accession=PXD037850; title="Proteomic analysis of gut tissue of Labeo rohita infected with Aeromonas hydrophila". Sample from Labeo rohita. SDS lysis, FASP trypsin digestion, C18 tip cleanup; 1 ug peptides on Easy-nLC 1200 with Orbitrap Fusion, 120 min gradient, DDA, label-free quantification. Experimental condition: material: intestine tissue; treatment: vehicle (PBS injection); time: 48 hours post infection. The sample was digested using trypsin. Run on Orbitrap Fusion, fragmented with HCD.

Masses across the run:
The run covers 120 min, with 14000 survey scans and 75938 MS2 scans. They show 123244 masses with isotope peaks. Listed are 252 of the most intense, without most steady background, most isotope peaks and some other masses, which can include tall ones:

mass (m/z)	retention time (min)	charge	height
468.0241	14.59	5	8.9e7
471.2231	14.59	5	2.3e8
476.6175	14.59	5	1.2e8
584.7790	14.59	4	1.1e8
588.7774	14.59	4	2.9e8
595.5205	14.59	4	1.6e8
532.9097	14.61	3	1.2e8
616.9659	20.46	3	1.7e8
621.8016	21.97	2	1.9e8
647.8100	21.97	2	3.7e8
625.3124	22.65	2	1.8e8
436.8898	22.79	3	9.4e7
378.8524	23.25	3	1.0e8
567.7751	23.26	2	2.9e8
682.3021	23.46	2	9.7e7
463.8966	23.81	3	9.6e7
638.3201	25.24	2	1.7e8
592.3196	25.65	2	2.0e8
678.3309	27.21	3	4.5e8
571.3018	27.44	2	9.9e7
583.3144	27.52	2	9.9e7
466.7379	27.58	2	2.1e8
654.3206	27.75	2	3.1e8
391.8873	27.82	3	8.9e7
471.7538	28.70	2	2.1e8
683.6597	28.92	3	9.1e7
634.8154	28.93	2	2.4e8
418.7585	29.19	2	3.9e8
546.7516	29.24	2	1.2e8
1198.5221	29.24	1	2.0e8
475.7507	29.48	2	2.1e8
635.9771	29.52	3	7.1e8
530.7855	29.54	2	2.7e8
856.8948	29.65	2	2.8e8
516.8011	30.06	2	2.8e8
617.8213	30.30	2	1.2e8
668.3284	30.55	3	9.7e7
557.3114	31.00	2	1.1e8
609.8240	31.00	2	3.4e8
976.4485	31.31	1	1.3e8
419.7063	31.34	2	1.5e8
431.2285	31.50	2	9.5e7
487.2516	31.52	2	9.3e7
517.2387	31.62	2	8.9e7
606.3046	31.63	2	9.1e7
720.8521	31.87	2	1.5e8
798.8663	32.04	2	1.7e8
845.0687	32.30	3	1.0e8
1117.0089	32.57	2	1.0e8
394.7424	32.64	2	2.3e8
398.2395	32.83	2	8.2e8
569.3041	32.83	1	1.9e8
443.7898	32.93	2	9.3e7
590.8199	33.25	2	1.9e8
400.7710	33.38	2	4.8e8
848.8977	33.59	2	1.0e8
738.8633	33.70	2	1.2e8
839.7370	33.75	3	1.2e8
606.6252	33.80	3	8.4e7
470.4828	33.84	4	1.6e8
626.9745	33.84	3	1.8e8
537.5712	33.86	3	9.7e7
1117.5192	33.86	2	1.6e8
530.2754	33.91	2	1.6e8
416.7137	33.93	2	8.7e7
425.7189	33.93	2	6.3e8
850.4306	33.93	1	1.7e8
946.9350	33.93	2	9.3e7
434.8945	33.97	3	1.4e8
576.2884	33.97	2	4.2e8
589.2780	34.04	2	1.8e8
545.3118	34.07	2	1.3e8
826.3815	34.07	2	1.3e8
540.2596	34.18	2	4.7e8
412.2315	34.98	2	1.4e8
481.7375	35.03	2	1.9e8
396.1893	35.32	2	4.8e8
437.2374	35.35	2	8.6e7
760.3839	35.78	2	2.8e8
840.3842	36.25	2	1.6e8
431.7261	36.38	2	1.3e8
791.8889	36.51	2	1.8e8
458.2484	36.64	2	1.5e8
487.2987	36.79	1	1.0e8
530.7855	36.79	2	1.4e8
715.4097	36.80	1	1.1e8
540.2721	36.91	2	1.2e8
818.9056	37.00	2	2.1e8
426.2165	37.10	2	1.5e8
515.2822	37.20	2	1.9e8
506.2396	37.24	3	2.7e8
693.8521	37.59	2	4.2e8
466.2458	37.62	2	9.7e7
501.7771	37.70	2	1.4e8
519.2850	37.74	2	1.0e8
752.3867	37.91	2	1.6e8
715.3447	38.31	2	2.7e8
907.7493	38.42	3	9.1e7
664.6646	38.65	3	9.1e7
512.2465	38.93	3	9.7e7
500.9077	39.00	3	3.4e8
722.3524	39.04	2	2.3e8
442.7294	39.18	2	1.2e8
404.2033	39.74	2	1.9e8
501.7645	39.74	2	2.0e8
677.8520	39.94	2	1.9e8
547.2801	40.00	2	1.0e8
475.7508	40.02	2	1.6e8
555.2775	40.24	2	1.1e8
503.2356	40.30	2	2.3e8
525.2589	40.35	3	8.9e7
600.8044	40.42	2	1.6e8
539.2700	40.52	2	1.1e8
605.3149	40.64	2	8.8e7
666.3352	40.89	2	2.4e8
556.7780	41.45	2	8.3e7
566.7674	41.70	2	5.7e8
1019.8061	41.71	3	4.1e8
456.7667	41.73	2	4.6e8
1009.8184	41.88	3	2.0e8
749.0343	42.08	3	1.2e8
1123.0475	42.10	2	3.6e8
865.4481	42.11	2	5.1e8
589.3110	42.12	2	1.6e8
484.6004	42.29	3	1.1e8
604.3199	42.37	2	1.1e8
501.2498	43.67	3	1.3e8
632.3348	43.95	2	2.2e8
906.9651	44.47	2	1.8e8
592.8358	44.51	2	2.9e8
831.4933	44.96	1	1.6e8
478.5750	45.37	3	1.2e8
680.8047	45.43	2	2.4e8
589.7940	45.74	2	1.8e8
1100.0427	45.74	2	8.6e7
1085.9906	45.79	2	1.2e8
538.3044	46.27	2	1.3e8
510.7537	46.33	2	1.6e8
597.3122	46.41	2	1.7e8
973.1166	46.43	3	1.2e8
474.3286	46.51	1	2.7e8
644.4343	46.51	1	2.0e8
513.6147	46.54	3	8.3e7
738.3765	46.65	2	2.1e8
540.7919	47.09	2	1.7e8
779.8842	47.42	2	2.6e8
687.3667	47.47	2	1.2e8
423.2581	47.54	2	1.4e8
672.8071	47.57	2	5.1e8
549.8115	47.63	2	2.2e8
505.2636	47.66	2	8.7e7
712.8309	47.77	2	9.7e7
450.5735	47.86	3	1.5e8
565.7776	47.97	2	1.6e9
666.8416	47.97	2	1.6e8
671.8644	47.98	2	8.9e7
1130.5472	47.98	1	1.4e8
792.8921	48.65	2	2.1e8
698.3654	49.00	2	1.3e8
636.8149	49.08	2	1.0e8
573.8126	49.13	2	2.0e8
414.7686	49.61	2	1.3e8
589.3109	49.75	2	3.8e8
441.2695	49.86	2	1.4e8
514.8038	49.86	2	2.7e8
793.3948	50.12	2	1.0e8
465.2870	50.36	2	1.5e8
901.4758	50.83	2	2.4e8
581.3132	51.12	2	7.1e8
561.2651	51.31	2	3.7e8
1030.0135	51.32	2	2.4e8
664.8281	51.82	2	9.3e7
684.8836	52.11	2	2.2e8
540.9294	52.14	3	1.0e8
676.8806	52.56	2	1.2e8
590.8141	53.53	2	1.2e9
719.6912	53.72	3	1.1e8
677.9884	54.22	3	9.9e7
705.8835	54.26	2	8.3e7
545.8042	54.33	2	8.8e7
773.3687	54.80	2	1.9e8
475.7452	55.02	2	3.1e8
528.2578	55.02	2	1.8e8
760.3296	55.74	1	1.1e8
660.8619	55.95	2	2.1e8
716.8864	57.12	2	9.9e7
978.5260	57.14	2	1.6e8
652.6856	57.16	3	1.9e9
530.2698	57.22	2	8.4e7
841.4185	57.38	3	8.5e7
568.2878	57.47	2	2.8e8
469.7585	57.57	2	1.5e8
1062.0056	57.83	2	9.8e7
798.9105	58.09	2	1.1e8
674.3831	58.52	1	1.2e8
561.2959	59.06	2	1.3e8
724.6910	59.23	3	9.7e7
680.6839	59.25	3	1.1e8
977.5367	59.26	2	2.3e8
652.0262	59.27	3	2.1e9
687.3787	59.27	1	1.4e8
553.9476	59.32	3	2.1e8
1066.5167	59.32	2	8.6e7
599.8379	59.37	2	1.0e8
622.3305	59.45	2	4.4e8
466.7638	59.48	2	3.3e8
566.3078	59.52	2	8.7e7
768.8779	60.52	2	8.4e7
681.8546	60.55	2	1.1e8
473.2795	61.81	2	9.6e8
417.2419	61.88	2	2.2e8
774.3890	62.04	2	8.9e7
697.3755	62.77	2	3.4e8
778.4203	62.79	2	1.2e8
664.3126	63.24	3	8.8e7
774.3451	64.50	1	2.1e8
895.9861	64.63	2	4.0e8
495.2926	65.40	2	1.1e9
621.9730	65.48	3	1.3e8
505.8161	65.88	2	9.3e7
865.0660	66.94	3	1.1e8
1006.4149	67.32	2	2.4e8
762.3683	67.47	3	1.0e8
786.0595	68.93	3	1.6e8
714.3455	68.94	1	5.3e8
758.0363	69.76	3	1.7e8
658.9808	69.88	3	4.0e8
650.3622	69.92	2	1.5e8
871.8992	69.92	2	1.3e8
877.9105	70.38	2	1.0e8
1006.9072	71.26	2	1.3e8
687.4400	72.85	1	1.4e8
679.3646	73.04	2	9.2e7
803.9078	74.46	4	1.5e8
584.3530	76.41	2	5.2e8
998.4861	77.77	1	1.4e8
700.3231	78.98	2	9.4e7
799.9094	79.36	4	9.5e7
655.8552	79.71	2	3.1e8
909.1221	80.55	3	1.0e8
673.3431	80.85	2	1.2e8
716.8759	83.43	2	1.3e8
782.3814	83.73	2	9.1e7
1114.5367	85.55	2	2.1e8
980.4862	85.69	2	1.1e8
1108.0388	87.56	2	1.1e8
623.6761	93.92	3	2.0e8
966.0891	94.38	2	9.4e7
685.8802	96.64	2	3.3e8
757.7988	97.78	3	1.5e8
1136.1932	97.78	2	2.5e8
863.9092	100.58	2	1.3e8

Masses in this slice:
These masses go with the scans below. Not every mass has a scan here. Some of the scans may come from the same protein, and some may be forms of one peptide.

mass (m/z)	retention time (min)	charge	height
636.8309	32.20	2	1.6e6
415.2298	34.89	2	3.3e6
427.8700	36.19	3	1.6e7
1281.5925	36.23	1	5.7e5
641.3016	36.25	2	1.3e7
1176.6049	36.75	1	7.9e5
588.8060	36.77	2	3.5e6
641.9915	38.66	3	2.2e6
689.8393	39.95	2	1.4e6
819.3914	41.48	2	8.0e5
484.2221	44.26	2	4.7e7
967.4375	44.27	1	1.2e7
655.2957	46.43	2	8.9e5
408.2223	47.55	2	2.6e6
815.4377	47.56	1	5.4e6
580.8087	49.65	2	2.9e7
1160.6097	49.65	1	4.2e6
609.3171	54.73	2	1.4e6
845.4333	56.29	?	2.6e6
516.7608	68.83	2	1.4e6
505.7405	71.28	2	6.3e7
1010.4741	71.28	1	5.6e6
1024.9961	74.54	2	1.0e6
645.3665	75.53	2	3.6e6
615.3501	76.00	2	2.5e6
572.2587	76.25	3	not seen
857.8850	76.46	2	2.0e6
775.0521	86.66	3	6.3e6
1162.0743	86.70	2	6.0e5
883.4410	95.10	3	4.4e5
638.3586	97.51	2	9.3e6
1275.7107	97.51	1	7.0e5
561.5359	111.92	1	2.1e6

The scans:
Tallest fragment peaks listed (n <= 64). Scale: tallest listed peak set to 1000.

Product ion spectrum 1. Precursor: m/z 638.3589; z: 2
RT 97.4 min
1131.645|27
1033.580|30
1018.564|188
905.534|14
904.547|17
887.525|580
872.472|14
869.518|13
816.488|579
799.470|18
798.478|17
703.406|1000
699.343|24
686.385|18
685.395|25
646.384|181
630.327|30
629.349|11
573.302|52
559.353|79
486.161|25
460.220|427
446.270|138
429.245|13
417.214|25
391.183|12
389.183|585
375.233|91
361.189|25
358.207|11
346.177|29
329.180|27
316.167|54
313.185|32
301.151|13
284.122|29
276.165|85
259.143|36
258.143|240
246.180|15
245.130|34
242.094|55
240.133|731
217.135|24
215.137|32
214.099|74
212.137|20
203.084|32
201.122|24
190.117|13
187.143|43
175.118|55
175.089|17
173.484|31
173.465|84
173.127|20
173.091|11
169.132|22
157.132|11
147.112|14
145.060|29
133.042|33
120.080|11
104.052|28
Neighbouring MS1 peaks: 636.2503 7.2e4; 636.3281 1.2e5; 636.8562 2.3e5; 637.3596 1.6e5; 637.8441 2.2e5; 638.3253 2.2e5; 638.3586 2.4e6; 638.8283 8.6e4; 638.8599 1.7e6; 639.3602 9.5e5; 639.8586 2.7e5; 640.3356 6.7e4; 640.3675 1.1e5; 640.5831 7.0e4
Fragment ions:
m/z 104.052: M immonium
m/z 145.060: b1
m/z 173.127: int SI-28
m/z 175.089: int MA-28
m/z 175.118: y1
m/z 201.122: int SI
m/z 203.084: int MA
m/z 217.135: int LM-28
m/z 240.133: b2-18
m/z 245.130: int LM
m/z 258.143: b2
m/z 276.165: y2
m/z 316.167: int LMA
m/z 329.180: int ALGS
m/z 358.207: y3-17
m/z 361.189: a3
m/z 375.233: y3
m/z 389.183: b3
m/z 429.245: y4-17
m/z 446.270: y4
m/z 460.220: b4
m/z 559.353: y5
m/z 573.302: b5
m/z 629.349: p-18(2+)
m/z 630.327: b6
m/z 646.384: y6
m/z 685.395: y7-18
m/z 686.385: y7-17
m/z 699.343: b7-18
m/z 703.406: y7
m/z 798.478: y8-18
m/z 816.488: y8
m/z 869.518: y9-18
m/z 887.525: y9
m/z 1018.564: y10
m/z 1131.645: y11
Putative IDs:
  [Carbamyl]-TLMALGSIAVTR, probability 90%
Source protein: Transgelin (ROHU_028681, A0A498M4Q9)

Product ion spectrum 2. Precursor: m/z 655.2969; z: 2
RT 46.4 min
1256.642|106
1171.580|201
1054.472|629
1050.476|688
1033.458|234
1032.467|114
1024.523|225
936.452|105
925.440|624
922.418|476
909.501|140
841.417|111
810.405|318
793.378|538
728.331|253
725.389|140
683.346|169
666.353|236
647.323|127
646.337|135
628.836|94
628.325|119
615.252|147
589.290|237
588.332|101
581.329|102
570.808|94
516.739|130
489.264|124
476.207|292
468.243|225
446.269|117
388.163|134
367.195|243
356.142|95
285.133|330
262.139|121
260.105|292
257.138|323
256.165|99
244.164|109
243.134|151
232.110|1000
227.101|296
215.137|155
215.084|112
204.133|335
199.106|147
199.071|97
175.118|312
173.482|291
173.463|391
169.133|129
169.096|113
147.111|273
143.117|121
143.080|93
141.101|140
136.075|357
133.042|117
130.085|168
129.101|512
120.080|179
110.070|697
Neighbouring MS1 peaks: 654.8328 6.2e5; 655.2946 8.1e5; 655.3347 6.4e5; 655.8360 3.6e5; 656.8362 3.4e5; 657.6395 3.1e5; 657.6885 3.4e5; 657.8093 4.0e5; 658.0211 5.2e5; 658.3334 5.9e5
Fragment ions:
m/z 120.080: F immonium
m/z 133.042: a1
m/z 175.118: y1
m/z 232.110: a2
m/z 260.105: b2
m/z 388.163: b3
m/z 476.207: y4
m/z 516.739: y9-18(2+)
m/z 589.290: y5
m/z 793.378: y7
m/z 922.418: y8
m/z 1032.467: y9-18
m/z 1033.458: y9-17
m/z 1050.476: y9
Putative IDs:
  C[Carbamidomethyl]VQEGFIGEDR, probability 99%
Source protein: Plasma protease C1 inhibitor (H4Q32_007541, A0ABQ8MG46)

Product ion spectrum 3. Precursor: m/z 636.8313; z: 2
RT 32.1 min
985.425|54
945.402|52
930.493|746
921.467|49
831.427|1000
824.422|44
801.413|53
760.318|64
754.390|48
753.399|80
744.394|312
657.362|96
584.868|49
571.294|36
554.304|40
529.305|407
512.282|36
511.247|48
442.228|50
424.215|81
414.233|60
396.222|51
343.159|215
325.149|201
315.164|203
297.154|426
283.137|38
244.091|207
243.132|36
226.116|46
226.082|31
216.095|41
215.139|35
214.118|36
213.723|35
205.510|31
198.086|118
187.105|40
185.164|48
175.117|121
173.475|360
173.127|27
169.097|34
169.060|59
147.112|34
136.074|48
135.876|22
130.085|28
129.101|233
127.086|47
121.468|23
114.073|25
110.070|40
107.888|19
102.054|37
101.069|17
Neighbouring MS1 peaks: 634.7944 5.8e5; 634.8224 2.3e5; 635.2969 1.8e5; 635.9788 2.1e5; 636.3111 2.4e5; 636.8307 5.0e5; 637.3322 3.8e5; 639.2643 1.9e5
Fragment ions:
m/z 101.069: Q immonium
m/z 102.054: a1
m/z 169.060: b2-18
m/z 169.097: int VS-18
m/z 175.117: y1
m/z 187.105: int VS
m/z 214.118: int GGV
m/z 216.095: a3
m/z 226.082: b3-18
m/z 226.116: int QP
m/z 244.091: b3
m/z 315.164: a4
m/z 325.149: b4-18
m/z 343.159: b4
m/z 414.233: a5
m/z 424.215: b5-18
m/z 442.228: b5
m/z 511.247: b6-18
m/z 512.282: y5-17
m/z 529.305: y5
m/z 657.362: y6
m/z 744.394: y7
m/z 831.427: y8
m/z 930.493: y9
Putative IDs:
  EGGVVSSQPSAVR, probability 99%
Source protein: Synaptosomal-associated protein (ROHU_007411, A0A498MMA4)

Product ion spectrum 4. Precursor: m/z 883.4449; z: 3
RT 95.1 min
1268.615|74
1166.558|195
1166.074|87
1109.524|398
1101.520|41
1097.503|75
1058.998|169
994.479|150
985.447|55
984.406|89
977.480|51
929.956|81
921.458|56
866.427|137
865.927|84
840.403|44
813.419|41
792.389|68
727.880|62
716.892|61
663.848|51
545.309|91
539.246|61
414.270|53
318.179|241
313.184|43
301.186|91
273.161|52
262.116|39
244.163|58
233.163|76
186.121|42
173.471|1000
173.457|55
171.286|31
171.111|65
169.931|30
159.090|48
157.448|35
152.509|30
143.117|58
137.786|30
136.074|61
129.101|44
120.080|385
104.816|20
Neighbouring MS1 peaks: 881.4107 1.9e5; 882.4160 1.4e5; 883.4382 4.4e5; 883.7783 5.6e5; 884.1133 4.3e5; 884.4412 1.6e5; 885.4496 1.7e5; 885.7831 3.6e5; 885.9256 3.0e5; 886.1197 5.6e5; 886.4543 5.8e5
Fragment ions:
m/z 120.080: F immonium
m/z 129.101: y1-18
m/z 143.117: a2
m/z 159.090: W immonium
m/z 171.111: b2
m/z 244.163: y2
m/z 273.161: y5(2+)
m/z 301.186: y3
m/z 318.179: b3
m/z 414.270: y4
m/z 545.309: y5
m/z 663.848: y11(2+)
m/z 727.880: y12(2+)
m/z 792.389: y13(2+)
m/z 865.927: y14(2+)
m/z 866.427: y14(2+) isotope
m/z 921.458: y15-17(2+)
m/z 929.956: y15(2+)
m/z 994.479: y16(2+)
m/z 1058.998: y17(2+)
m/z 1109.524: y18(2+)
m/z 1166.074: y19(2+)
Putative IDs:
  LGFLTEEQFEQWVRPQDMLGPK, probability 99%
Source protein: Fumarate hydratase, mitochondrial (ROHU_035317, A0A498LTT9)

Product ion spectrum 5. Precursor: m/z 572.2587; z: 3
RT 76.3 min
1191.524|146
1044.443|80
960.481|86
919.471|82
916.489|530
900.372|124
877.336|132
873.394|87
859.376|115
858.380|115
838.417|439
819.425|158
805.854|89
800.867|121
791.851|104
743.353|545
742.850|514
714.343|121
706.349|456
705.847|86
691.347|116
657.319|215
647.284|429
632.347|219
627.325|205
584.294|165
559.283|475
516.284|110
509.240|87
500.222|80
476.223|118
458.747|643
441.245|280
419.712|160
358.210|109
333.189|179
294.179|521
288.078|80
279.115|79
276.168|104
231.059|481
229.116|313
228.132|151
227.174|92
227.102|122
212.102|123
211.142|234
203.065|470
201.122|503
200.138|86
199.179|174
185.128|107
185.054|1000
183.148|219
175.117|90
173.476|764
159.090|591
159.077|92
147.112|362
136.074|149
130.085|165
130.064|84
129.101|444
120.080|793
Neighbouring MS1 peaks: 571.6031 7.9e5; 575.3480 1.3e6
Fragment ions:
m/z 120.080: F immonium
m/z 129.101: y1-18
m/z 130.085: y1-17
m/z 147.112: y1
m/z 159.090: W immonium
m/z 203.065: a2
m/z 231.059: b2
m/z 276.168: y2-18
m/z 288.078: b3
m/z 294.179: y2
m/z 419.712: y6(2+)
m/z 441.245: y3
m/z 476.223: int FRGD
m/z 627.325: y4
m/z 657.319: y10(2+)
m/z 714.343: y11(2+)
m/z 742.850: y12(2+)
m/z 743.353: y12(2+) isotope
m/z 791.851: y13-17(2+)
m/z 838.417: y6
m/z 877.336: b8
Putative IDs:
  DDGNFRGDPNWFFK, probability 99%
Source protein: Transgelin (ROHU_028681, A0A498M4Q9)

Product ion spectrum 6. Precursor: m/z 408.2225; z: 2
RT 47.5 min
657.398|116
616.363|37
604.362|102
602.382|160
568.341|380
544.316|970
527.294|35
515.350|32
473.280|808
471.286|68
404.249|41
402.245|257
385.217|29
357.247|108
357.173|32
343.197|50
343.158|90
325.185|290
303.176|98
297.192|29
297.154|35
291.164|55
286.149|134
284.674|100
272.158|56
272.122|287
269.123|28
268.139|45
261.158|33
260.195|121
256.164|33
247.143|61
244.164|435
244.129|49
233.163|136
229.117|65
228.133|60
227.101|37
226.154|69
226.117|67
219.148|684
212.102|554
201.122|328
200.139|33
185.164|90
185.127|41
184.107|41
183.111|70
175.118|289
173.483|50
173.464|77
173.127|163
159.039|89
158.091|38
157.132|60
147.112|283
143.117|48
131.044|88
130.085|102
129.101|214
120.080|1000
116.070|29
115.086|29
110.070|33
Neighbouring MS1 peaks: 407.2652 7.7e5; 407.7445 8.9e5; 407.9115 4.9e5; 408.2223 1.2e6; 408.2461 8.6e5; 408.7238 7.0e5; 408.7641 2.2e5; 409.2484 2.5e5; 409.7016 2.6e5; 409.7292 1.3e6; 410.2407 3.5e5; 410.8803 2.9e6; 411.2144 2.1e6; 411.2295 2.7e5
Fragment ions:
m/z 131.044: a1
m/z 158.091: y1-17
m/z 159.039: b1
m/z 175.118: y1
m/z 244.129: a2
m/z 256.164: int LAA
m/z 272.122: b2
m/z 286.149: y2-17
m/z 303.176: y2
m/z 343.158: b3
m/z 385.217: y3-17
m/z 402.245: y3
m/z 473.280: y4
m/z 527.294: y5-17
m/z 544.316: y5
m/z 657.398: y6
Putative IDs:
  [Carbamyl]-DLAAVQR, probability 85%
Source protein: Transgelin (ROHU_028681, A0A498M4Q9)

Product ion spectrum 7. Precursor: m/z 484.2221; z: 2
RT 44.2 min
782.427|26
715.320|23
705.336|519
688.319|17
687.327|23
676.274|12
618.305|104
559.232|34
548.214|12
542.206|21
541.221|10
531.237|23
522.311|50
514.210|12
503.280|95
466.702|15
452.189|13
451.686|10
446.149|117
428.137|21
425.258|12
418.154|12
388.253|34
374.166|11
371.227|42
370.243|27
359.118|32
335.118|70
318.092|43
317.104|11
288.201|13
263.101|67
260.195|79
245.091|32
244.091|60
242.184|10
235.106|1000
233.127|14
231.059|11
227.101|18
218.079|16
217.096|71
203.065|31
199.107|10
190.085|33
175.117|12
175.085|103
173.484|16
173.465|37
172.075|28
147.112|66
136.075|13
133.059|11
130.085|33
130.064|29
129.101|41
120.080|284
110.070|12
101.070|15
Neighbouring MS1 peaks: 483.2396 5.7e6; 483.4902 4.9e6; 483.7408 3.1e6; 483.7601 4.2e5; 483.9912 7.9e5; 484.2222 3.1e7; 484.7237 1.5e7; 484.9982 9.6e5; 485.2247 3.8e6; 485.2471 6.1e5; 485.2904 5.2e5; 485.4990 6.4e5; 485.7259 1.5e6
Fragment ions:
m/z 101.070: Q immonium
m/z 120.080: F immonium
m/z 129.101: y1-18
m/z 130.085: y1-17
m/z 147.112: y1
m/z 203.065: int SD
m/z 231.059: int DD
m/z 235.106: a2
m/z 242.184: y2-18
m/z 244.091: int DQ
m/z 245.091: b2-18
m/z 260.195: y2
m/z 263.101: b2
m/z 318.092: int SDD
m/z 359.118: int DDQ
m/z 370.243: y3-18
m/z 371.227: y3-17
m/z 388.253: y3
m/z 446.149: int SDDQ
m/z 503.280: y4
m/z 618.305: y5
m/z 687.327: y6-18
m/z 705.336: y6
Putative IDs:
  DFSDDQLK, probability 99%
Source protein: Transgelin (ROHU_028681, A0A498M4Q9)
Probable second peptide in the scan: AHSHDQPEFVPYPHLR [z=4] - y1 175.117, y2 288.201, y3 425.258, y4 522.311, b5 548.214, b6 676.274, y6 782.427

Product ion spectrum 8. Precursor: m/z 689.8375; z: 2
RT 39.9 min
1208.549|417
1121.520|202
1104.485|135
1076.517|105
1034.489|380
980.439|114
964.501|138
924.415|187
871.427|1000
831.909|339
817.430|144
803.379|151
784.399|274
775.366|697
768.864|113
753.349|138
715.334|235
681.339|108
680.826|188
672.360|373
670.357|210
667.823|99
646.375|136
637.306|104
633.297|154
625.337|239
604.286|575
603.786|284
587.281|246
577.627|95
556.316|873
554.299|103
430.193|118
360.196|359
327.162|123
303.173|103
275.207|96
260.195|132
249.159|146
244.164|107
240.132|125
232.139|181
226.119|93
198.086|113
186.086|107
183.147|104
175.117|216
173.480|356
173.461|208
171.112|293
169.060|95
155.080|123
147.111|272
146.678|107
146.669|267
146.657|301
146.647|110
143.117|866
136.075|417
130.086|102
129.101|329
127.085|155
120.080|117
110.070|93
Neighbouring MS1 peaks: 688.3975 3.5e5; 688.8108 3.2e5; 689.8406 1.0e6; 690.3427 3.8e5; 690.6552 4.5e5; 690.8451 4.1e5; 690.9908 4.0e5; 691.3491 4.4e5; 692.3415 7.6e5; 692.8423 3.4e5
Fragment ions:
m/z 136.075: Y immonium
m/z 143.117: a2
m/z 171.112: b2
m/z 175.117: y1
m/z 186.086: int GAG
m/z 232.139: y2
m/z 240.132: b3-18
m/z 303.173: y3
m/z 327.162: b4-18
m/z 360.196: y4
m/z 556.316: y6
m/z 670.357: y7
m/z 680.826: p-18(2+)
m/z 784.399: y8
m/z 871.427: y9
m/z 1034.489: y10
m/z 1104.485: y11-17
m/z 1121.520: y11
m/z 1208.549: y12
Putative IDs:
  GISSYSNNPVGAGR, probability 99%
Source protein: Ectonucleoside triphosphate diphosphohydrolase 1 (ROHU_031385, A0A498LMR9)

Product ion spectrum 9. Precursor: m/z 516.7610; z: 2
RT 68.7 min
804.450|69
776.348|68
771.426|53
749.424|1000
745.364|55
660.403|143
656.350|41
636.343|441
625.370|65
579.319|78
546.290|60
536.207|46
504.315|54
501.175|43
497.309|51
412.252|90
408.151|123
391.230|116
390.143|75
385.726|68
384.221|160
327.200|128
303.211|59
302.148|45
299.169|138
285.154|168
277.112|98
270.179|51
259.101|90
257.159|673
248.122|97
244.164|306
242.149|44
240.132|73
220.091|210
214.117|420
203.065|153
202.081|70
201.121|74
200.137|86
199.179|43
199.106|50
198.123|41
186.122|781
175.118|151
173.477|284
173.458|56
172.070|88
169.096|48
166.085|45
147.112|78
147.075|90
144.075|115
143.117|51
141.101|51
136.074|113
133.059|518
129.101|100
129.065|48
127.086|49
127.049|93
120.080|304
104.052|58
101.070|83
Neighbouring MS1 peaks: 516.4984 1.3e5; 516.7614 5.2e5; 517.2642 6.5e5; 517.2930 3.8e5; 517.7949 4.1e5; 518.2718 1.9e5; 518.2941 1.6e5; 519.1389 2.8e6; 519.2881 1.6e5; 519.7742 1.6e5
Fragment ions:
m/z 101.070: Q immonium
m/z 104.052: M immonium
m/z 133.059: y1
m/z 186.122: a2
m/z 202.081: y2-18
m/z 203.065: y2-17
m/z 214.117: b2
m/z 220.091: y2
m/z 259.101: y3-18
m/z 270.179: int VIG
m/z 277.112: y3
m/z 299.169: int GLQ
m/z 327.200: b3
m/z 384.221: b4
m/z 390.143: y4-18
m/z 408.151: y4
m/z 412.252: int IGLQ
m/z 497.309: b5
m/z 536.207: y5
Putative IDs:
  NVIGLQMGSN, probability 99%
Source protein: Transgelin (ROHU_028681, A0A498M4Q9)

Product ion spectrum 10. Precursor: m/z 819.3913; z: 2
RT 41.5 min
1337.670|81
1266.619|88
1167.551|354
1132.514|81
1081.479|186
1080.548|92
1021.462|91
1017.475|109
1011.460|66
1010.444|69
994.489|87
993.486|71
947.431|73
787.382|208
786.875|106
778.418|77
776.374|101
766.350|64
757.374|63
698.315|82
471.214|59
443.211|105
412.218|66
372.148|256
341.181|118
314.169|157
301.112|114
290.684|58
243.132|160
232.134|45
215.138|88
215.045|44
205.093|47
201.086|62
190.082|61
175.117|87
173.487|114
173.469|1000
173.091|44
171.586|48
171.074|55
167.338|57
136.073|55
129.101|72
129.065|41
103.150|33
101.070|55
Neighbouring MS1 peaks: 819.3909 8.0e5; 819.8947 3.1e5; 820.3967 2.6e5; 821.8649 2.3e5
Fragment ions:
m/z 101.070: Q immonium
m/z 129.101: y1-18
m/z 136.073: Y immonium
m/z 301.112: b3
m/z 372.148: b4
m/z 471.214: b5
m/z 778.418: y8
m/z 993.486: y11
m/z 994.489: y11 isotope
m/z 1167.551: y13
m/z 1266.619: y14
m/z 1337.670: y15
Putative IDs:
  N[Deamidated]GQAVSSGSAGGSGPYIK, probability 85%
Source protein: Synaptosomal-associated protein (ROHU_007411, A0A498MMA4)

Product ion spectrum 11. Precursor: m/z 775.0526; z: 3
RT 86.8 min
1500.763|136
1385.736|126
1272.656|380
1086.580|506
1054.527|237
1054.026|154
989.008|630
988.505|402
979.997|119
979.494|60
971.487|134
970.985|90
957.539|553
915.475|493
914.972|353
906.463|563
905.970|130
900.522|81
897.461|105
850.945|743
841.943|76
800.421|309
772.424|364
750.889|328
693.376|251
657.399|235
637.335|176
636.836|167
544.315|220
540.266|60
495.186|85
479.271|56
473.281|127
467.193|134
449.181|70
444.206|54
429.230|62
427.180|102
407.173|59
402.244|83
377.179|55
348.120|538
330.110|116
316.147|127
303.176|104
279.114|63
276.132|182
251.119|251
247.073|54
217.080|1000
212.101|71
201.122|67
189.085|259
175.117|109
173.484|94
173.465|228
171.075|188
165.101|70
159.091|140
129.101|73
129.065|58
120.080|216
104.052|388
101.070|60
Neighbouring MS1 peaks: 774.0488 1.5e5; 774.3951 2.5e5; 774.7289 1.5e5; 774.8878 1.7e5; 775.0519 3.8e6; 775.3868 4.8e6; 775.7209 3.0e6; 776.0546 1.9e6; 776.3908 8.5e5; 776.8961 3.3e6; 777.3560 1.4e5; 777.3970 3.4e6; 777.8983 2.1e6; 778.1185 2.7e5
Against scan 6, this peptide measures about 1507.71 Da heavier. Recurring here: that scan's y1, y2, y3, y4, y5 and y6.
Fragment ions:
m/z 101.070: Q immonium
m/z 104.052: M immonium
m/z 120.080: F immonium
m/z 159.091: W immonium
m/z 175.117: y1
m/z 189.085: a2
m/z 201.122: int TV
m/z 217.080: b2
m/z 247.073: int DM
m/z 251.119: int MF-28
m/z 276.132: int FQ
m/z 279.114: int MF
m/z 303.176: y2
m/z 316.147: int TVD
m/z 330.110: b3-18
m/z 348.120: b3
m/z 377.179: int FQT
m/z 402.244: y3
m/z 407.173: int MFQ
m/z 429.230: int TVDL
m/z 444.206: int QTVD
m/z 467.193: a4
m/z 473.281: y4
m/z 479.271: y9(2+)
m/z 495.186: b4
m/z 544.315: y5
m/z 636.836: y11(2+)
m/z 637.335: y11(2+) isotope
m/z 657.399: y6
m/z 693.376: y12(2+)
m/z 750.889: y13(2+)
m/z 772.424: y7
m/z 800.421: y14(2+)
m/z 841.943: y15-18(2+)
m/z 850.945: y15(2+)
m/z 900.522: y8
m/z 905.970: y16-18(2+)
m/z 906.463: y16-17(2+)
m/z 914.972: y16(2+)
m/z 915.475: y16(2+) isotope
m/z 957.539: y9
m/z 979.494: y17-18(2+)
m/z 979.997: y17-17(2+)
m/z 988.505: y17(2+)
m/z 989.008: y17(2+) isotope
m/z 1054.026: y18(2+)
m/z 1054.527: y18(2+) isotope
m/z 1086.580: y10
m/z 1272.656: y11
m/z 1385.736: y12
m/z 1500.763: y13
Putative IDs:
  TDMFQTVDLWEGKDLAAVQR, probability 99%
Source protein: Transgelin (ROHU_028681, A0A498M4Q9)

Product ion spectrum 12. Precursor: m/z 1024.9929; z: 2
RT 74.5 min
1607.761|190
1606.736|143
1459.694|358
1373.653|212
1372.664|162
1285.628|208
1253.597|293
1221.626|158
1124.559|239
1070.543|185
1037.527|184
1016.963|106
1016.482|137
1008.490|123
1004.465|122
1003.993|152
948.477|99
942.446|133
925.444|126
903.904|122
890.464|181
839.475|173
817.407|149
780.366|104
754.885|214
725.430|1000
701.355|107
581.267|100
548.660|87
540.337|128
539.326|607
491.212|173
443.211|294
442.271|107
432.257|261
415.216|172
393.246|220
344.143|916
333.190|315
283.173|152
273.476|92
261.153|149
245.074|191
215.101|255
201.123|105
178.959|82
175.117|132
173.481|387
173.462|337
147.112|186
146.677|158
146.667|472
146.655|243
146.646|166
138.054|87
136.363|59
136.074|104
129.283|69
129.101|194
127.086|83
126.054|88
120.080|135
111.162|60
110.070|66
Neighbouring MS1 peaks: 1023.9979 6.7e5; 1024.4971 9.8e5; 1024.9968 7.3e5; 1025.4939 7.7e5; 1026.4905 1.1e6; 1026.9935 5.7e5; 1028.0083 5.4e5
Fragment ions:
m/z 120.080: F immonium
m/z 129.101: y1-18
m/z 147.112: y1
m/z 215.101: b2
m/z 333.190: y2
m/z 344.143: b3
m/z 393.246: int PPVV
m/z 415.216: a4
m/z 432.257: y3
m/z 443.211: b4
m/z 491.212: int DEVF
m/z 725.430: y6
m/z 839.475: y7
m/z 1016.482: p-17(2+)
m/z 1285.628: y11
m/z 1372.664: y12
m/z 1459.694: y13
Putative IDs:
  VDEVFSSSETENPPVVWK, probability 99%
Source protein: Plasma protease C1 inhibitor (H4Q32_007541, A0ABQ8MG46)

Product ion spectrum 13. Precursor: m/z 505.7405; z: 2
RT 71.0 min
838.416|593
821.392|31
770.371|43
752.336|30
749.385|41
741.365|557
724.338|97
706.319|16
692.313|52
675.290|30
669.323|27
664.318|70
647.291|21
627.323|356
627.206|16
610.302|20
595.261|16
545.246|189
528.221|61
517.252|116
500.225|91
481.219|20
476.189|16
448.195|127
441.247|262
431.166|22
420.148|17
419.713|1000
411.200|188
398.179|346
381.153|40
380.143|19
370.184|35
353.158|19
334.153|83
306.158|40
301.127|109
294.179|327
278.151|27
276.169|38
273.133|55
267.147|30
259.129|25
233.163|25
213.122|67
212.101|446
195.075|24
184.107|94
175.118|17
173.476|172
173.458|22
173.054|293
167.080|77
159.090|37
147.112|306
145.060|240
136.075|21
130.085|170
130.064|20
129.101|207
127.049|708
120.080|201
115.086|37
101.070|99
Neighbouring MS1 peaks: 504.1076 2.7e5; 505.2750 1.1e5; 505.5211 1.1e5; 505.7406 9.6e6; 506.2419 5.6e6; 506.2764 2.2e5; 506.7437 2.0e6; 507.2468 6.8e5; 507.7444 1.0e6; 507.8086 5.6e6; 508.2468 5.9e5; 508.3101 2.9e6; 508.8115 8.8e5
Relative to scan 5, this peptide measures about 704.29 Da lighter. The peaks in common include scan 5's y1, y2, y3, y4, y6 and y6(2+).
Fragment ions:
m/z 120.080: F immonium
m/z 129.101: y1-18
m/z 130.085: y1-17
m/z 145.060: a2
m/z 147.112: y1
m/z 159.090: W immonium
m/z 173.054: b2
m/z 184.107: int PN-28
m/z 212.101: int PN
m/z 273.133: int NW-28
m/z 276.169: y2-18
m/z 294.179: y2
m/z 301.127: int NW
m/z 306.158: int WF-28
m/z 334.153: int WF
m/z 398.179: int PNW
m/z 411.200: y6-17(2+)
m/z 419.713: y6(2+)
m/z 441.247: y3
m/z 448.195: int NWF
m/z 481.219: int WFF
m/z 545.246: int PNWF
m/z 595.261: int NWFF
m/z 610.302: y4-17
m/z 627.323: y4
m/z 692.313: int PNWFF
m/z 724.338: y5-17
m/z 741.365: y5
m/z 821.392: y6-17
m/z 838.416: y6
Putative IDs:
  GDPNWFFK, probability 99%
Source protein: Transgelin (ROHU_028681, A0A498M4Q9)

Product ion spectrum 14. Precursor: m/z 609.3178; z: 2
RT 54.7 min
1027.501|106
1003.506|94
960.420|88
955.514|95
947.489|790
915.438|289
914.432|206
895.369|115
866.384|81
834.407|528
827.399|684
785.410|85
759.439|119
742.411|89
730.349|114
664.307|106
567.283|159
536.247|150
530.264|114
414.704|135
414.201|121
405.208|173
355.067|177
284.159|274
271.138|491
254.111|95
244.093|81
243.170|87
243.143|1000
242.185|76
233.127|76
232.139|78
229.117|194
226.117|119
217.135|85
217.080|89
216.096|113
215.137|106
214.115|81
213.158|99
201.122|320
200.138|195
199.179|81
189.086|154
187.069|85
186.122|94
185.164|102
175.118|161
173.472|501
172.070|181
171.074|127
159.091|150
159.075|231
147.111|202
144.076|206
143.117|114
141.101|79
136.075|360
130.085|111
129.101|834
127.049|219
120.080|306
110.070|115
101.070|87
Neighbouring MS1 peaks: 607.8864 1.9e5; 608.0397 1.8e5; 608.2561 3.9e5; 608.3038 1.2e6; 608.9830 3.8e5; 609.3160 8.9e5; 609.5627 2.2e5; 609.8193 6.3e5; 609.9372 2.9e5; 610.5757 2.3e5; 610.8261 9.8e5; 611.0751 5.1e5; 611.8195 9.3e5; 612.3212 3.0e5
Fragment ions:
m/z 101.070: Q immonium
m/z 129.101: y1-18
m/z 130.085: y1-17
m/z 144.076: a1
m/z 147.111: y1
m/z 172.070: b1
m/z 243.143: a2
m/z 254.111: b2-17
m/z 271.138: b2
m/z 405.208: y4
m/z 536.247: y5
m/z 664.307: y6
m/z 834.407: y8
m/z 947.489: y9
Putative IDs:
  [Carbamidomethyl]-NVIGLQMGSNK, probability 85%
Source protein: Transgelin (ROHU_028681, A0A498M4Q9)

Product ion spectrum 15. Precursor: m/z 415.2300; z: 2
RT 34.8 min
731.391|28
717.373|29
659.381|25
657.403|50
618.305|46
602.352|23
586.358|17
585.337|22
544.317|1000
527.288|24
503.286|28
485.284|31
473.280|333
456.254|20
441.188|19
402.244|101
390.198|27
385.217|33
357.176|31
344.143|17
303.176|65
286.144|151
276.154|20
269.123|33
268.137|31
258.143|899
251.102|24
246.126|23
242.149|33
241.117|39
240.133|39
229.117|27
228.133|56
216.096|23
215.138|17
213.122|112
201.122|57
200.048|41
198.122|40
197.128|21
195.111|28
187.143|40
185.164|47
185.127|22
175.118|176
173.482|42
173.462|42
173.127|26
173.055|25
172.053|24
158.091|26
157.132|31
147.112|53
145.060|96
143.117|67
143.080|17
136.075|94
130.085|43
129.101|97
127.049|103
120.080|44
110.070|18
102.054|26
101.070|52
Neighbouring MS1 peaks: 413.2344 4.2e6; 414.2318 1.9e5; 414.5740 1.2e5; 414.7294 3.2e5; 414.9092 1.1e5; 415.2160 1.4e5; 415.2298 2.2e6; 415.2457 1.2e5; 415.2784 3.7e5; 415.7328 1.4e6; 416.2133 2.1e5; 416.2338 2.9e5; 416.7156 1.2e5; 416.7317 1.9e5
Relative to scan 6, the neutral mass is about 14.01 Da heavier. Shared peaks include scan 6's y1, y2, y3, y4, y5 and y6. Shifted by that mass: that scan's b1 to 173.055, b3 to 357.176.
Fragment ions:
m/z 101.070: Q immonium
m/z 143.080: int AA
m/z 145.060: a1
m/z 157.132: int LA-28
m/z 158.091: y1-17
m/z 173.055: b1
m/z 175.118: y1
m/z 185.127: int LA
m/z 228.133: int VQ
m/z 242.149: int AAV
m/z 258.143: a2
m/z 303.176: y2
m/z 357.176: b3
m/z 385.217: y3-17
m/z 402.244: y3
m/z 456.254: y4-17
m/z 473.280: y4
m/z 544.317: y5
m/z 657.403: y6
Putative IDs:
  [Carbamidomethyl]-DLAAVQR, probability 85%
  D[Carbamidomethyl]LAAVQR, probability 5%
Localization is not certain.
Source protein: Transgelin (ROHU_028681, A0A498M4Q9)

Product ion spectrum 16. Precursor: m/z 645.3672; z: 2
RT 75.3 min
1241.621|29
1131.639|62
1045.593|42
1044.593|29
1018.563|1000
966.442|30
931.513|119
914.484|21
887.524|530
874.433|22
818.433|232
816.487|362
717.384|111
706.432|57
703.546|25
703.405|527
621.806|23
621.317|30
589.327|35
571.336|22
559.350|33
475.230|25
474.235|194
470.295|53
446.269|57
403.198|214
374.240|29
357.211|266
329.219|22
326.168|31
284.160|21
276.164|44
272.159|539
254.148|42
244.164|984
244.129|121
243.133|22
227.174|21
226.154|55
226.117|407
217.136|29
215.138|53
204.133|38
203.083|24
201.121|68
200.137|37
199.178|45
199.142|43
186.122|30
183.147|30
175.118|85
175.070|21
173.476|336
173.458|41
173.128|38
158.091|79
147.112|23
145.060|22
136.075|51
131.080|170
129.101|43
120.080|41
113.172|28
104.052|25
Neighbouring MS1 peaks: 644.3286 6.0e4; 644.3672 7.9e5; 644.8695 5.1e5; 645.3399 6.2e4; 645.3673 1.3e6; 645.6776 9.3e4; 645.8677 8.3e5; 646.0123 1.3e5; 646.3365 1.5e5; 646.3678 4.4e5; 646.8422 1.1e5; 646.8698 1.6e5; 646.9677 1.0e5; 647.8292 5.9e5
Compared with scan 1, the neutral mass is about 14.02 Da heavier. Recurring here: scan 1's y2, y4, y5, y7, y8, y9, y10 and y11. Shifted by that mass: that scan's b2 to 272.159, b3 to 403.198, b4 to 474.235.
Fragment ions:
m/z 104.052: M immonium
m/z 131.080: a1
m/z 145.060: int GS
m/z 158.091: y1-17
m/z 173.128: int SI-28
m/z 175.118: y1
m/z 201.121: int SI
m/z 203.083: int MA
m/z 244.164: a2
m/z 254.148: b2-18
m/z 272.159: b2
m/z 276.164: y2
m/z 403.198: b3
m/z 446.269: y4
m/z 474.235: b4
m/z 559.350: y5
m/z 703.405: y7
m/z 816.487: y8
m/z 887.524: y9
m/z 1018.563: y10
m/z 1131.639: y11
Putative IDs:
  [Carbamidomethyl]-TLMALGSIAVTR, probability 85%
Source protein: Transgelin (ROHU_028681, A0A498M4Q9)

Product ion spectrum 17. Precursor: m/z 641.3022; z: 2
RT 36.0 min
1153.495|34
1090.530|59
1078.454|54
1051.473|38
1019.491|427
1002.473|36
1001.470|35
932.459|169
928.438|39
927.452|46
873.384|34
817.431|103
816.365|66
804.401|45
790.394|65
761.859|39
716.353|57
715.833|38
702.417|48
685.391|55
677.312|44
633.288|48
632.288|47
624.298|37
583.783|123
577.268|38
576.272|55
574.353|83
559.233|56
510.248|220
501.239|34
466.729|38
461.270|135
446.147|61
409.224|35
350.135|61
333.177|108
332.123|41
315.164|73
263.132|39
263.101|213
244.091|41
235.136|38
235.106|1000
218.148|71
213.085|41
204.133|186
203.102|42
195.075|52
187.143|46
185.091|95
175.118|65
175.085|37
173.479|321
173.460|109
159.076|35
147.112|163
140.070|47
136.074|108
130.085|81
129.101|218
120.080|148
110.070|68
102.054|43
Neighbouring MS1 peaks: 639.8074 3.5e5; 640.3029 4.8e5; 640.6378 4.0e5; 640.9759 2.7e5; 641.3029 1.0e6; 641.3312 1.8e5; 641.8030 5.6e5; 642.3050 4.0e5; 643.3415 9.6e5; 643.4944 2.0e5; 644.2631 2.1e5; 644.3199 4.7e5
Against scan 7, this peptide measures about 314.16 Da heavier. Recurring here: that scan's b2 and y1. Moved by the same mass: scan 7's y2 to 574.353 (y5 here), y3 to 702.417 (y6 here), y4 to 817.431 (y7 here), y5 to 932.459 (y8 here), y6 to 1019.491 (y9 here).
Fragment ions:
m/z 102.054: E immonium
m/z 120.080: F immonium
m/z 129.101: y1-18
m/z 130.085: y1-17
m/z 147.112: y1
m/z 204.133: y2
m/z 235.106: a2
m/z 244.091: int DQ
m/z 263.101: b2
m/z 315.164: y3-18
m/z 332.123: b3-18
m/z 333.177: y3
m/z 350.135: b3
m/z 409.224: y7(2+)
m/z 446.147: int SDDQ
m/z 461.270: y4
m/z 466.729: y8(2+)
m/z 501.239: y9-18(2+)
m/z 510.248: y9(2+)
m/z 559.233: b10-18(2+)
m/z 574.353: y5
m/z 583.783: y10(2+)
m/z 632.288: p-18(2+)
m/z 685.391: y6-17
m/z 702.417: y6
m/z 817.431: y7
m/z 932.459: y8
m/z 1001.470: y9-18
m/z 1002.473: y9-17
m/z 1019.491: y9
m/z 1078.454: b9
Putative IDs:
  DFSDDQLKEGK, probability 99%
Source protein: Transgelin (ROHU_028681, A0A498M4Q9)

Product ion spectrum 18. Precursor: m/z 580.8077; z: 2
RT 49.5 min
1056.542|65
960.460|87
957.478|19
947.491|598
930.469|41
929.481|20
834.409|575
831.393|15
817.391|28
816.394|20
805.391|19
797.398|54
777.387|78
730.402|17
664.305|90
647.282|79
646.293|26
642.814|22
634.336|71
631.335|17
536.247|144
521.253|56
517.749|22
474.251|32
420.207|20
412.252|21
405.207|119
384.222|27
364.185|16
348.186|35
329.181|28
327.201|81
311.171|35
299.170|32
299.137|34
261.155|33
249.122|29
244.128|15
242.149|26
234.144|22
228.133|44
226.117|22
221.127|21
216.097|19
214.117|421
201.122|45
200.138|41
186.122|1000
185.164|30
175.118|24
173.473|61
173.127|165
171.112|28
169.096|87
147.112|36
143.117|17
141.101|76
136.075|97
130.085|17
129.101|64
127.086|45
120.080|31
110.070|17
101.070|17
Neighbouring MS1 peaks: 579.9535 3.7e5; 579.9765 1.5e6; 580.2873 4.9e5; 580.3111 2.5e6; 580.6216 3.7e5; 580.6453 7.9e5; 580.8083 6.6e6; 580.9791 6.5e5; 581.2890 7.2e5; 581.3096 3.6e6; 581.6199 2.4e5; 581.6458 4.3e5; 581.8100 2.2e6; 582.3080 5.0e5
Against scan 14, this peptide measures about 57.02 Da lighter. Recurring here: that scan's y1, y4, y5, y6, y8 and y9. Shifted by that mass: scan 14's b2 to 214.117.
Fragment ions:
m/z 101.070: Q immonium
m/z 129.101: y1-18
m/z 130.085: y1-17
m/z 143.117: int IG-28
m/z 147.112: y1
m/z 171.112: int IG
m/z 186.122: a2
m/z 214.117: b2
m/z 242.149: int LQ
m/z 244.128: y2-17
m/z 261.155: y2
m/z 299.170: int GLQ
m/z 327.201: b3
m/z 348.186: y3
m/z 384.222: b4
m/z 405.207: y4
m/z 412.252: int IGLQ
m/z 474.251: y9(2+)
m/z 536.247: y5
m/z 646.293: y6-18
m/z 647.282: y6-17
m/z 664.305: y6
m/z 777.387: y7
m/z 816.394: y8-18
m/z 834.409: y8
m/z 929.481: y9-18
m/z 930.469: y9-17
m/z 947.491: y9
Putative IDs:
  NVIGLQMGSNK, probability 99%
Source protein: Transgelin (ROHU_028681, A0A498M4Q9)
Probable second peptide in the scan: SIYYITGESK [z=2] - b2 201.122, y2 234.144, b3 364.185, y4 420.207, y5 521.253, y6 634.336, y7 797.398, y8 960.460

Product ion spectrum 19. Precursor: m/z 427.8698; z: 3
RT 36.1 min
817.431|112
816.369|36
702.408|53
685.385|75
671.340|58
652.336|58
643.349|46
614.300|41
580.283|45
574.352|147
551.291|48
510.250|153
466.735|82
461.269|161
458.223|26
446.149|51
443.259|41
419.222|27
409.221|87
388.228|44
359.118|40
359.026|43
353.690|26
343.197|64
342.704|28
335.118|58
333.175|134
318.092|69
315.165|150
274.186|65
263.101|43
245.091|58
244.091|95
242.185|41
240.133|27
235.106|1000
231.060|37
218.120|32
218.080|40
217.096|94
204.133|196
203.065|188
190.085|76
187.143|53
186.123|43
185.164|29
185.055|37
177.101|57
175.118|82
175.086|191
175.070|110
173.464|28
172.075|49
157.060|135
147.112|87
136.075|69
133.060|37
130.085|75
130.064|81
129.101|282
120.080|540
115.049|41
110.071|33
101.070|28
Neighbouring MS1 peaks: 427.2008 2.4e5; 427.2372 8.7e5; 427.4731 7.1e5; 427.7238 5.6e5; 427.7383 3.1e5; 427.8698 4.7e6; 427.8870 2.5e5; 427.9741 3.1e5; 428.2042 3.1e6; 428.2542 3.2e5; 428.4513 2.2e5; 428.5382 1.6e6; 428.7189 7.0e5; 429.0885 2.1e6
Same neutral mass as scan 17, in a different charge state and at about the same time. The peaks in common include scan 17's y3, y4, y5, y6, y7, y7(2+), y8(2+) and y9(2+).
Fragment ions:
m/z 101.070: Q immonium
m/z 120.080: F immonium
m/z 129.101: y1-18
m/z 130.085: y1-17
m/z 147.112: y1
m/z 175.070: int SD-28
m/z 185.055: int SD-18
m/z 186.123: y2-18
m/z 203.065: int SD
m/z 204.133: y2
m/z 231.060: int DD
m/z 235.106: a2
m/z 242.185: int LK
m/z 244.091: int DQ
m/z 245.091: b2-18
m/z 263.101: b2
m/z 315.165: y3-18
m/z 318.092: int SDD
m/z 333.175: y3
m/z 342.704: y6-18(2+)
m/z 343.197: y6-17(2+)
m/z 359.118: int DDQ
m/z 409.221: y7(2+)
m/z 443.259: y4-18
m/z 446.149: int SDDQ
m/z 458.223: y8-17(2+)
m/z 461.269: y4
m/z 466.735: y8(2+)
m/z 510.250: y9(2+)
m/z 574.352: y5
m/z 685.385: y6-17
m/z 702.408: y6
m/z 817.431: y7
Putative IDs:
  DFSDDQLKEGK, probability 99%
Source protein: Transgelin (ROHU_028681, A0A498M4Q9)

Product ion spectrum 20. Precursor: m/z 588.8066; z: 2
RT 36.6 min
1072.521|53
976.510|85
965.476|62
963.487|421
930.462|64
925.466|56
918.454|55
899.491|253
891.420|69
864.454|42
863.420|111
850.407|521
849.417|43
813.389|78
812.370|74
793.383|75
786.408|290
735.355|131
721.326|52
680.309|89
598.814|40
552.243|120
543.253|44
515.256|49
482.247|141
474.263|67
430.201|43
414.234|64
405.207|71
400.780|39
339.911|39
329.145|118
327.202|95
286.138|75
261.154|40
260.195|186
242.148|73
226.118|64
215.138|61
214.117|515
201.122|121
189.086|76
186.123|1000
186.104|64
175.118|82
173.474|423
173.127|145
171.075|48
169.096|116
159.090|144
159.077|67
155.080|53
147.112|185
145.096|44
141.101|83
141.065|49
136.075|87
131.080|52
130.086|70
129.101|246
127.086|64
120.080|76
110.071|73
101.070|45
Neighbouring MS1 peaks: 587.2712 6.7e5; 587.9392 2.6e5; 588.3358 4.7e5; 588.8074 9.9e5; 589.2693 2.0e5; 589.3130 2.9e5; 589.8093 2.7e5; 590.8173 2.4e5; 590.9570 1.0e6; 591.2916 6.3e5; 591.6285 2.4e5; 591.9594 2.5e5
Against scan 18, this peptide measures about 16.00 Da heavier. Shared peaks include that scan's b2, b3, y1, y2 and y4. Moved by the same mass, divided by the ion's charge: scan 18's y5 to 552.243, y7 to 793.383, y8 to 850.407, y9 to 963.487, y9(2+) to 482.247.
Fragment ions:
m/z 101.070: Q immonium
m/z 129.101: y1-18
m/z 130.086: y1-17
m/z 147.112: y1
m/z 186.123: a2
m/z 214.117: b2
m/z 242.148: int LQ
m/z 261.154: y2
m/z 327.202: b3
m/z 405.207: y4
m/z 482.247: y9(2+)
m/z 552.243: y5
m/z 786.408: y8-64
m/z 793.383: y7
m/z 850.407: y8
m/z 899.491: y9-64
m/z 963.487: y9
Putative IDs:
  NVIGLQM[Oxidation]GSNK, probability 99%
Source protein: Transgelin (ROHU_028681, A0A498M4Q9)

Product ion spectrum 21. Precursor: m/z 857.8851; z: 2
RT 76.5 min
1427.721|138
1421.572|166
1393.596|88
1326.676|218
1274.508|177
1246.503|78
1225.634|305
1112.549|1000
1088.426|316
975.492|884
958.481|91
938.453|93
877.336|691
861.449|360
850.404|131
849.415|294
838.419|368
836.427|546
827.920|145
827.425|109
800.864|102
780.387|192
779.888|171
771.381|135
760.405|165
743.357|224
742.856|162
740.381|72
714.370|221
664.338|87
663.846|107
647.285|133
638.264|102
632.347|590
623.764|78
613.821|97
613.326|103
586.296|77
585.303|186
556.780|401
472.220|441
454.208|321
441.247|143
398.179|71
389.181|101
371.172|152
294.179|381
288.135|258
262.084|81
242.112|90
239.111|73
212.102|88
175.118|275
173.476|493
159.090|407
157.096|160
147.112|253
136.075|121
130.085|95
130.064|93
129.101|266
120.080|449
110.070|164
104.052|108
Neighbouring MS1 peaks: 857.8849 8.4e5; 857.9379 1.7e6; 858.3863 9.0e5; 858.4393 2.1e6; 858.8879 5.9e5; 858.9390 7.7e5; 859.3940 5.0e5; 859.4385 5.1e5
Same neutral mass as scan 5, at another charge and at about the same time. Shared peaks include scan 5's b8, y1, y2, y3, y6 and y12(2+).
Fragment ions:
m/z 120.080: F immonium
m/z 129.101: y1-18
m/z 130.085: y1-17
m/z 147.112: y1
m/z 159.090: W immonium
m/z 294.179: y2
m/z 398.179: int PNW
m/z 441.247: y3
m/z 742.856: y12(2+)
m/z 743.357: y12(2+) isotope
m/z 838.419: y6
m/z 877.336: b8
m/z 1088.426: b10
m/z 1274.508: b11
m/z 1421.572: b12
Putative IDs:
  DDGNFRGDPNWFFK, probability 90%
Source protein: Transgelin (ROHU_028681, A0A498M4Q9)

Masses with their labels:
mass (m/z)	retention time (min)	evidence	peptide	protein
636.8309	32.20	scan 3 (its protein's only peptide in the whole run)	EGGVVSSQPSAVR	Synaptosomal-associated protein (A0A498MMA4) (rests on one peptide)
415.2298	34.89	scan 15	[Carbamidomethyl]-DLAAVQR (site uncertain)	Transgelin (A0A498M4Q9)
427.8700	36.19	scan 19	DFSDDQLKEGK	Transgelin (A0A498M4Q9)
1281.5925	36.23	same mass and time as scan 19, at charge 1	DFSDDQLKEGK	Transgelin (A0A498M4Q9)
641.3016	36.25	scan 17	DFSDDQLKEGK	Transgelin (A0A498M4Q9)
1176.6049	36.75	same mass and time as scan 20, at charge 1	NVIGLQM[Oxidation]GSNK	Transgelin (A0A498M4Q9)
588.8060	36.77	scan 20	NVIGLQM[Oxidation]GSNK	Transgelin (A0A498M4Q9)
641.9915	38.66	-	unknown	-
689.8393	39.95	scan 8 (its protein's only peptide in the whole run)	GISSYSNNPVGAGR	Ectonucleoside triphosphate diphosphohydrolase 1 (A0A498LMR9) (rests on one peptide)
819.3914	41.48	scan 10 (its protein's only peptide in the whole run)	N[Deamidated]GQAVSSGSAGGSGPYIK	Synaptosomal-associated protein (A0A498MMA4) (rests on one peptide)
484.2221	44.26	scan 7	DFSDDQLK	Transgelin (A0A498M4Q9)
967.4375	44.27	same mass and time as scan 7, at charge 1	DFSDDQLK	Transgelin (A0A498M4Q9)
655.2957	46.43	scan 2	C[Carbamidomethyl]VQEGFIGEDR	Plasma protease C1 inhibitor (A0ABQ8MG46)
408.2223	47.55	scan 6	[Carbamyl]-DLAAVQR	Transgelin (A0A498M4Q9)
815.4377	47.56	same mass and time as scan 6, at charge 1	[Carbamyl]-DLAAVQR	Transgelin (A0A498M4Q9)
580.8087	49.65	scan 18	NVIGLQMGSNK	Transgelin (A0A498M4Q9)
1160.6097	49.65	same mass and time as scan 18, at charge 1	NVIGLQMGSNK	Transgelin (A0A498M4Q9)
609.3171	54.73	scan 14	[Carbamidomethyl]-NVIGLQMGSNK	Transgelin (A0A498M4Q9)
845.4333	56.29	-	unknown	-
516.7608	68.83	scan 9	NVIGLQMGSN	Transgelin (A0A498M4Q9)
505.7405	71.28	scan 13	GDPNWFFK	Transgelin (A0A498M4Q9)
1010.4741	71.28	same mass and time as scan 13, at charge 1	GDPNWFFK	Transgelin (A0A498M4Q9)
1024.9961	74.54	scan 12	VDEVFSSSETENPPVVWK	Plasma protease C1 inhibitor (A0ABQ8MG46)
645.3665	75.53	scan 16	[Carbamidomethyl]-TLMALGSIAVTR	Transgelin (A0A498M4Q9)
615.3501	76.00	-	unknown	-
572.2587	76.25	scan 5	DDGNFRGDPNWFFK	Transgelin (A0A498M4Q9)
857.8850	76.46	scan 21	DDGNFRGDPNWFFK	Transgelin (A0A498M4Q9)
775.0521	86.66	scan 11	TDMFQTVDLWEGKDLAAVQR	Transgelin (A0A498M4Q9)
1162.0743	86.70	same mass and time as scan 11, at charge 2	TDMFQTVDLWEGKDLAAVQR	Transgelin (A0A498M4Q9)
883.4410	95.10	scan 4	LGFLTEEQFEQWVRPQDMLGPK	Fumarate hydratase, mitochondrial (A0A498LTT9)
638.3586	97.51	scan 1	[Carbamyl]-TLMALGSIAVTR	Transgelin (A0A498M4Q9)
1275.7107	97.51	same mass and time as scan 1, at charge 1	[Carbamyl]-TLMALGSIAVTR	Transgelin (A0A498M4Q9)
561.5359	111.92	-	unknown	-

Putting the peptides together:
- Scans 1, 5, 6, 7, 9, 11, 13, 14, 15, 16, 17, 18, 19, 20 and 21: 9 peptides of Transgelin (ROHU_028681, A0A498M4Q9). These scans cover residues 288-333 and 341-362 of its 381 residues.
- Scans 2 and 12: 2 peptides of Plasma protease C1 inhibitor (H4Q32_007541, A0ABQ8MG46). These scans cover residues 71-81 and 118-135 of its 599 residues.
- Scans 3 and 10: 2 peptides of Synaptosomal-associated protein (ROHU_007411, A0A498MMA4). These scans cover residues 75-105 of its 1461 residues.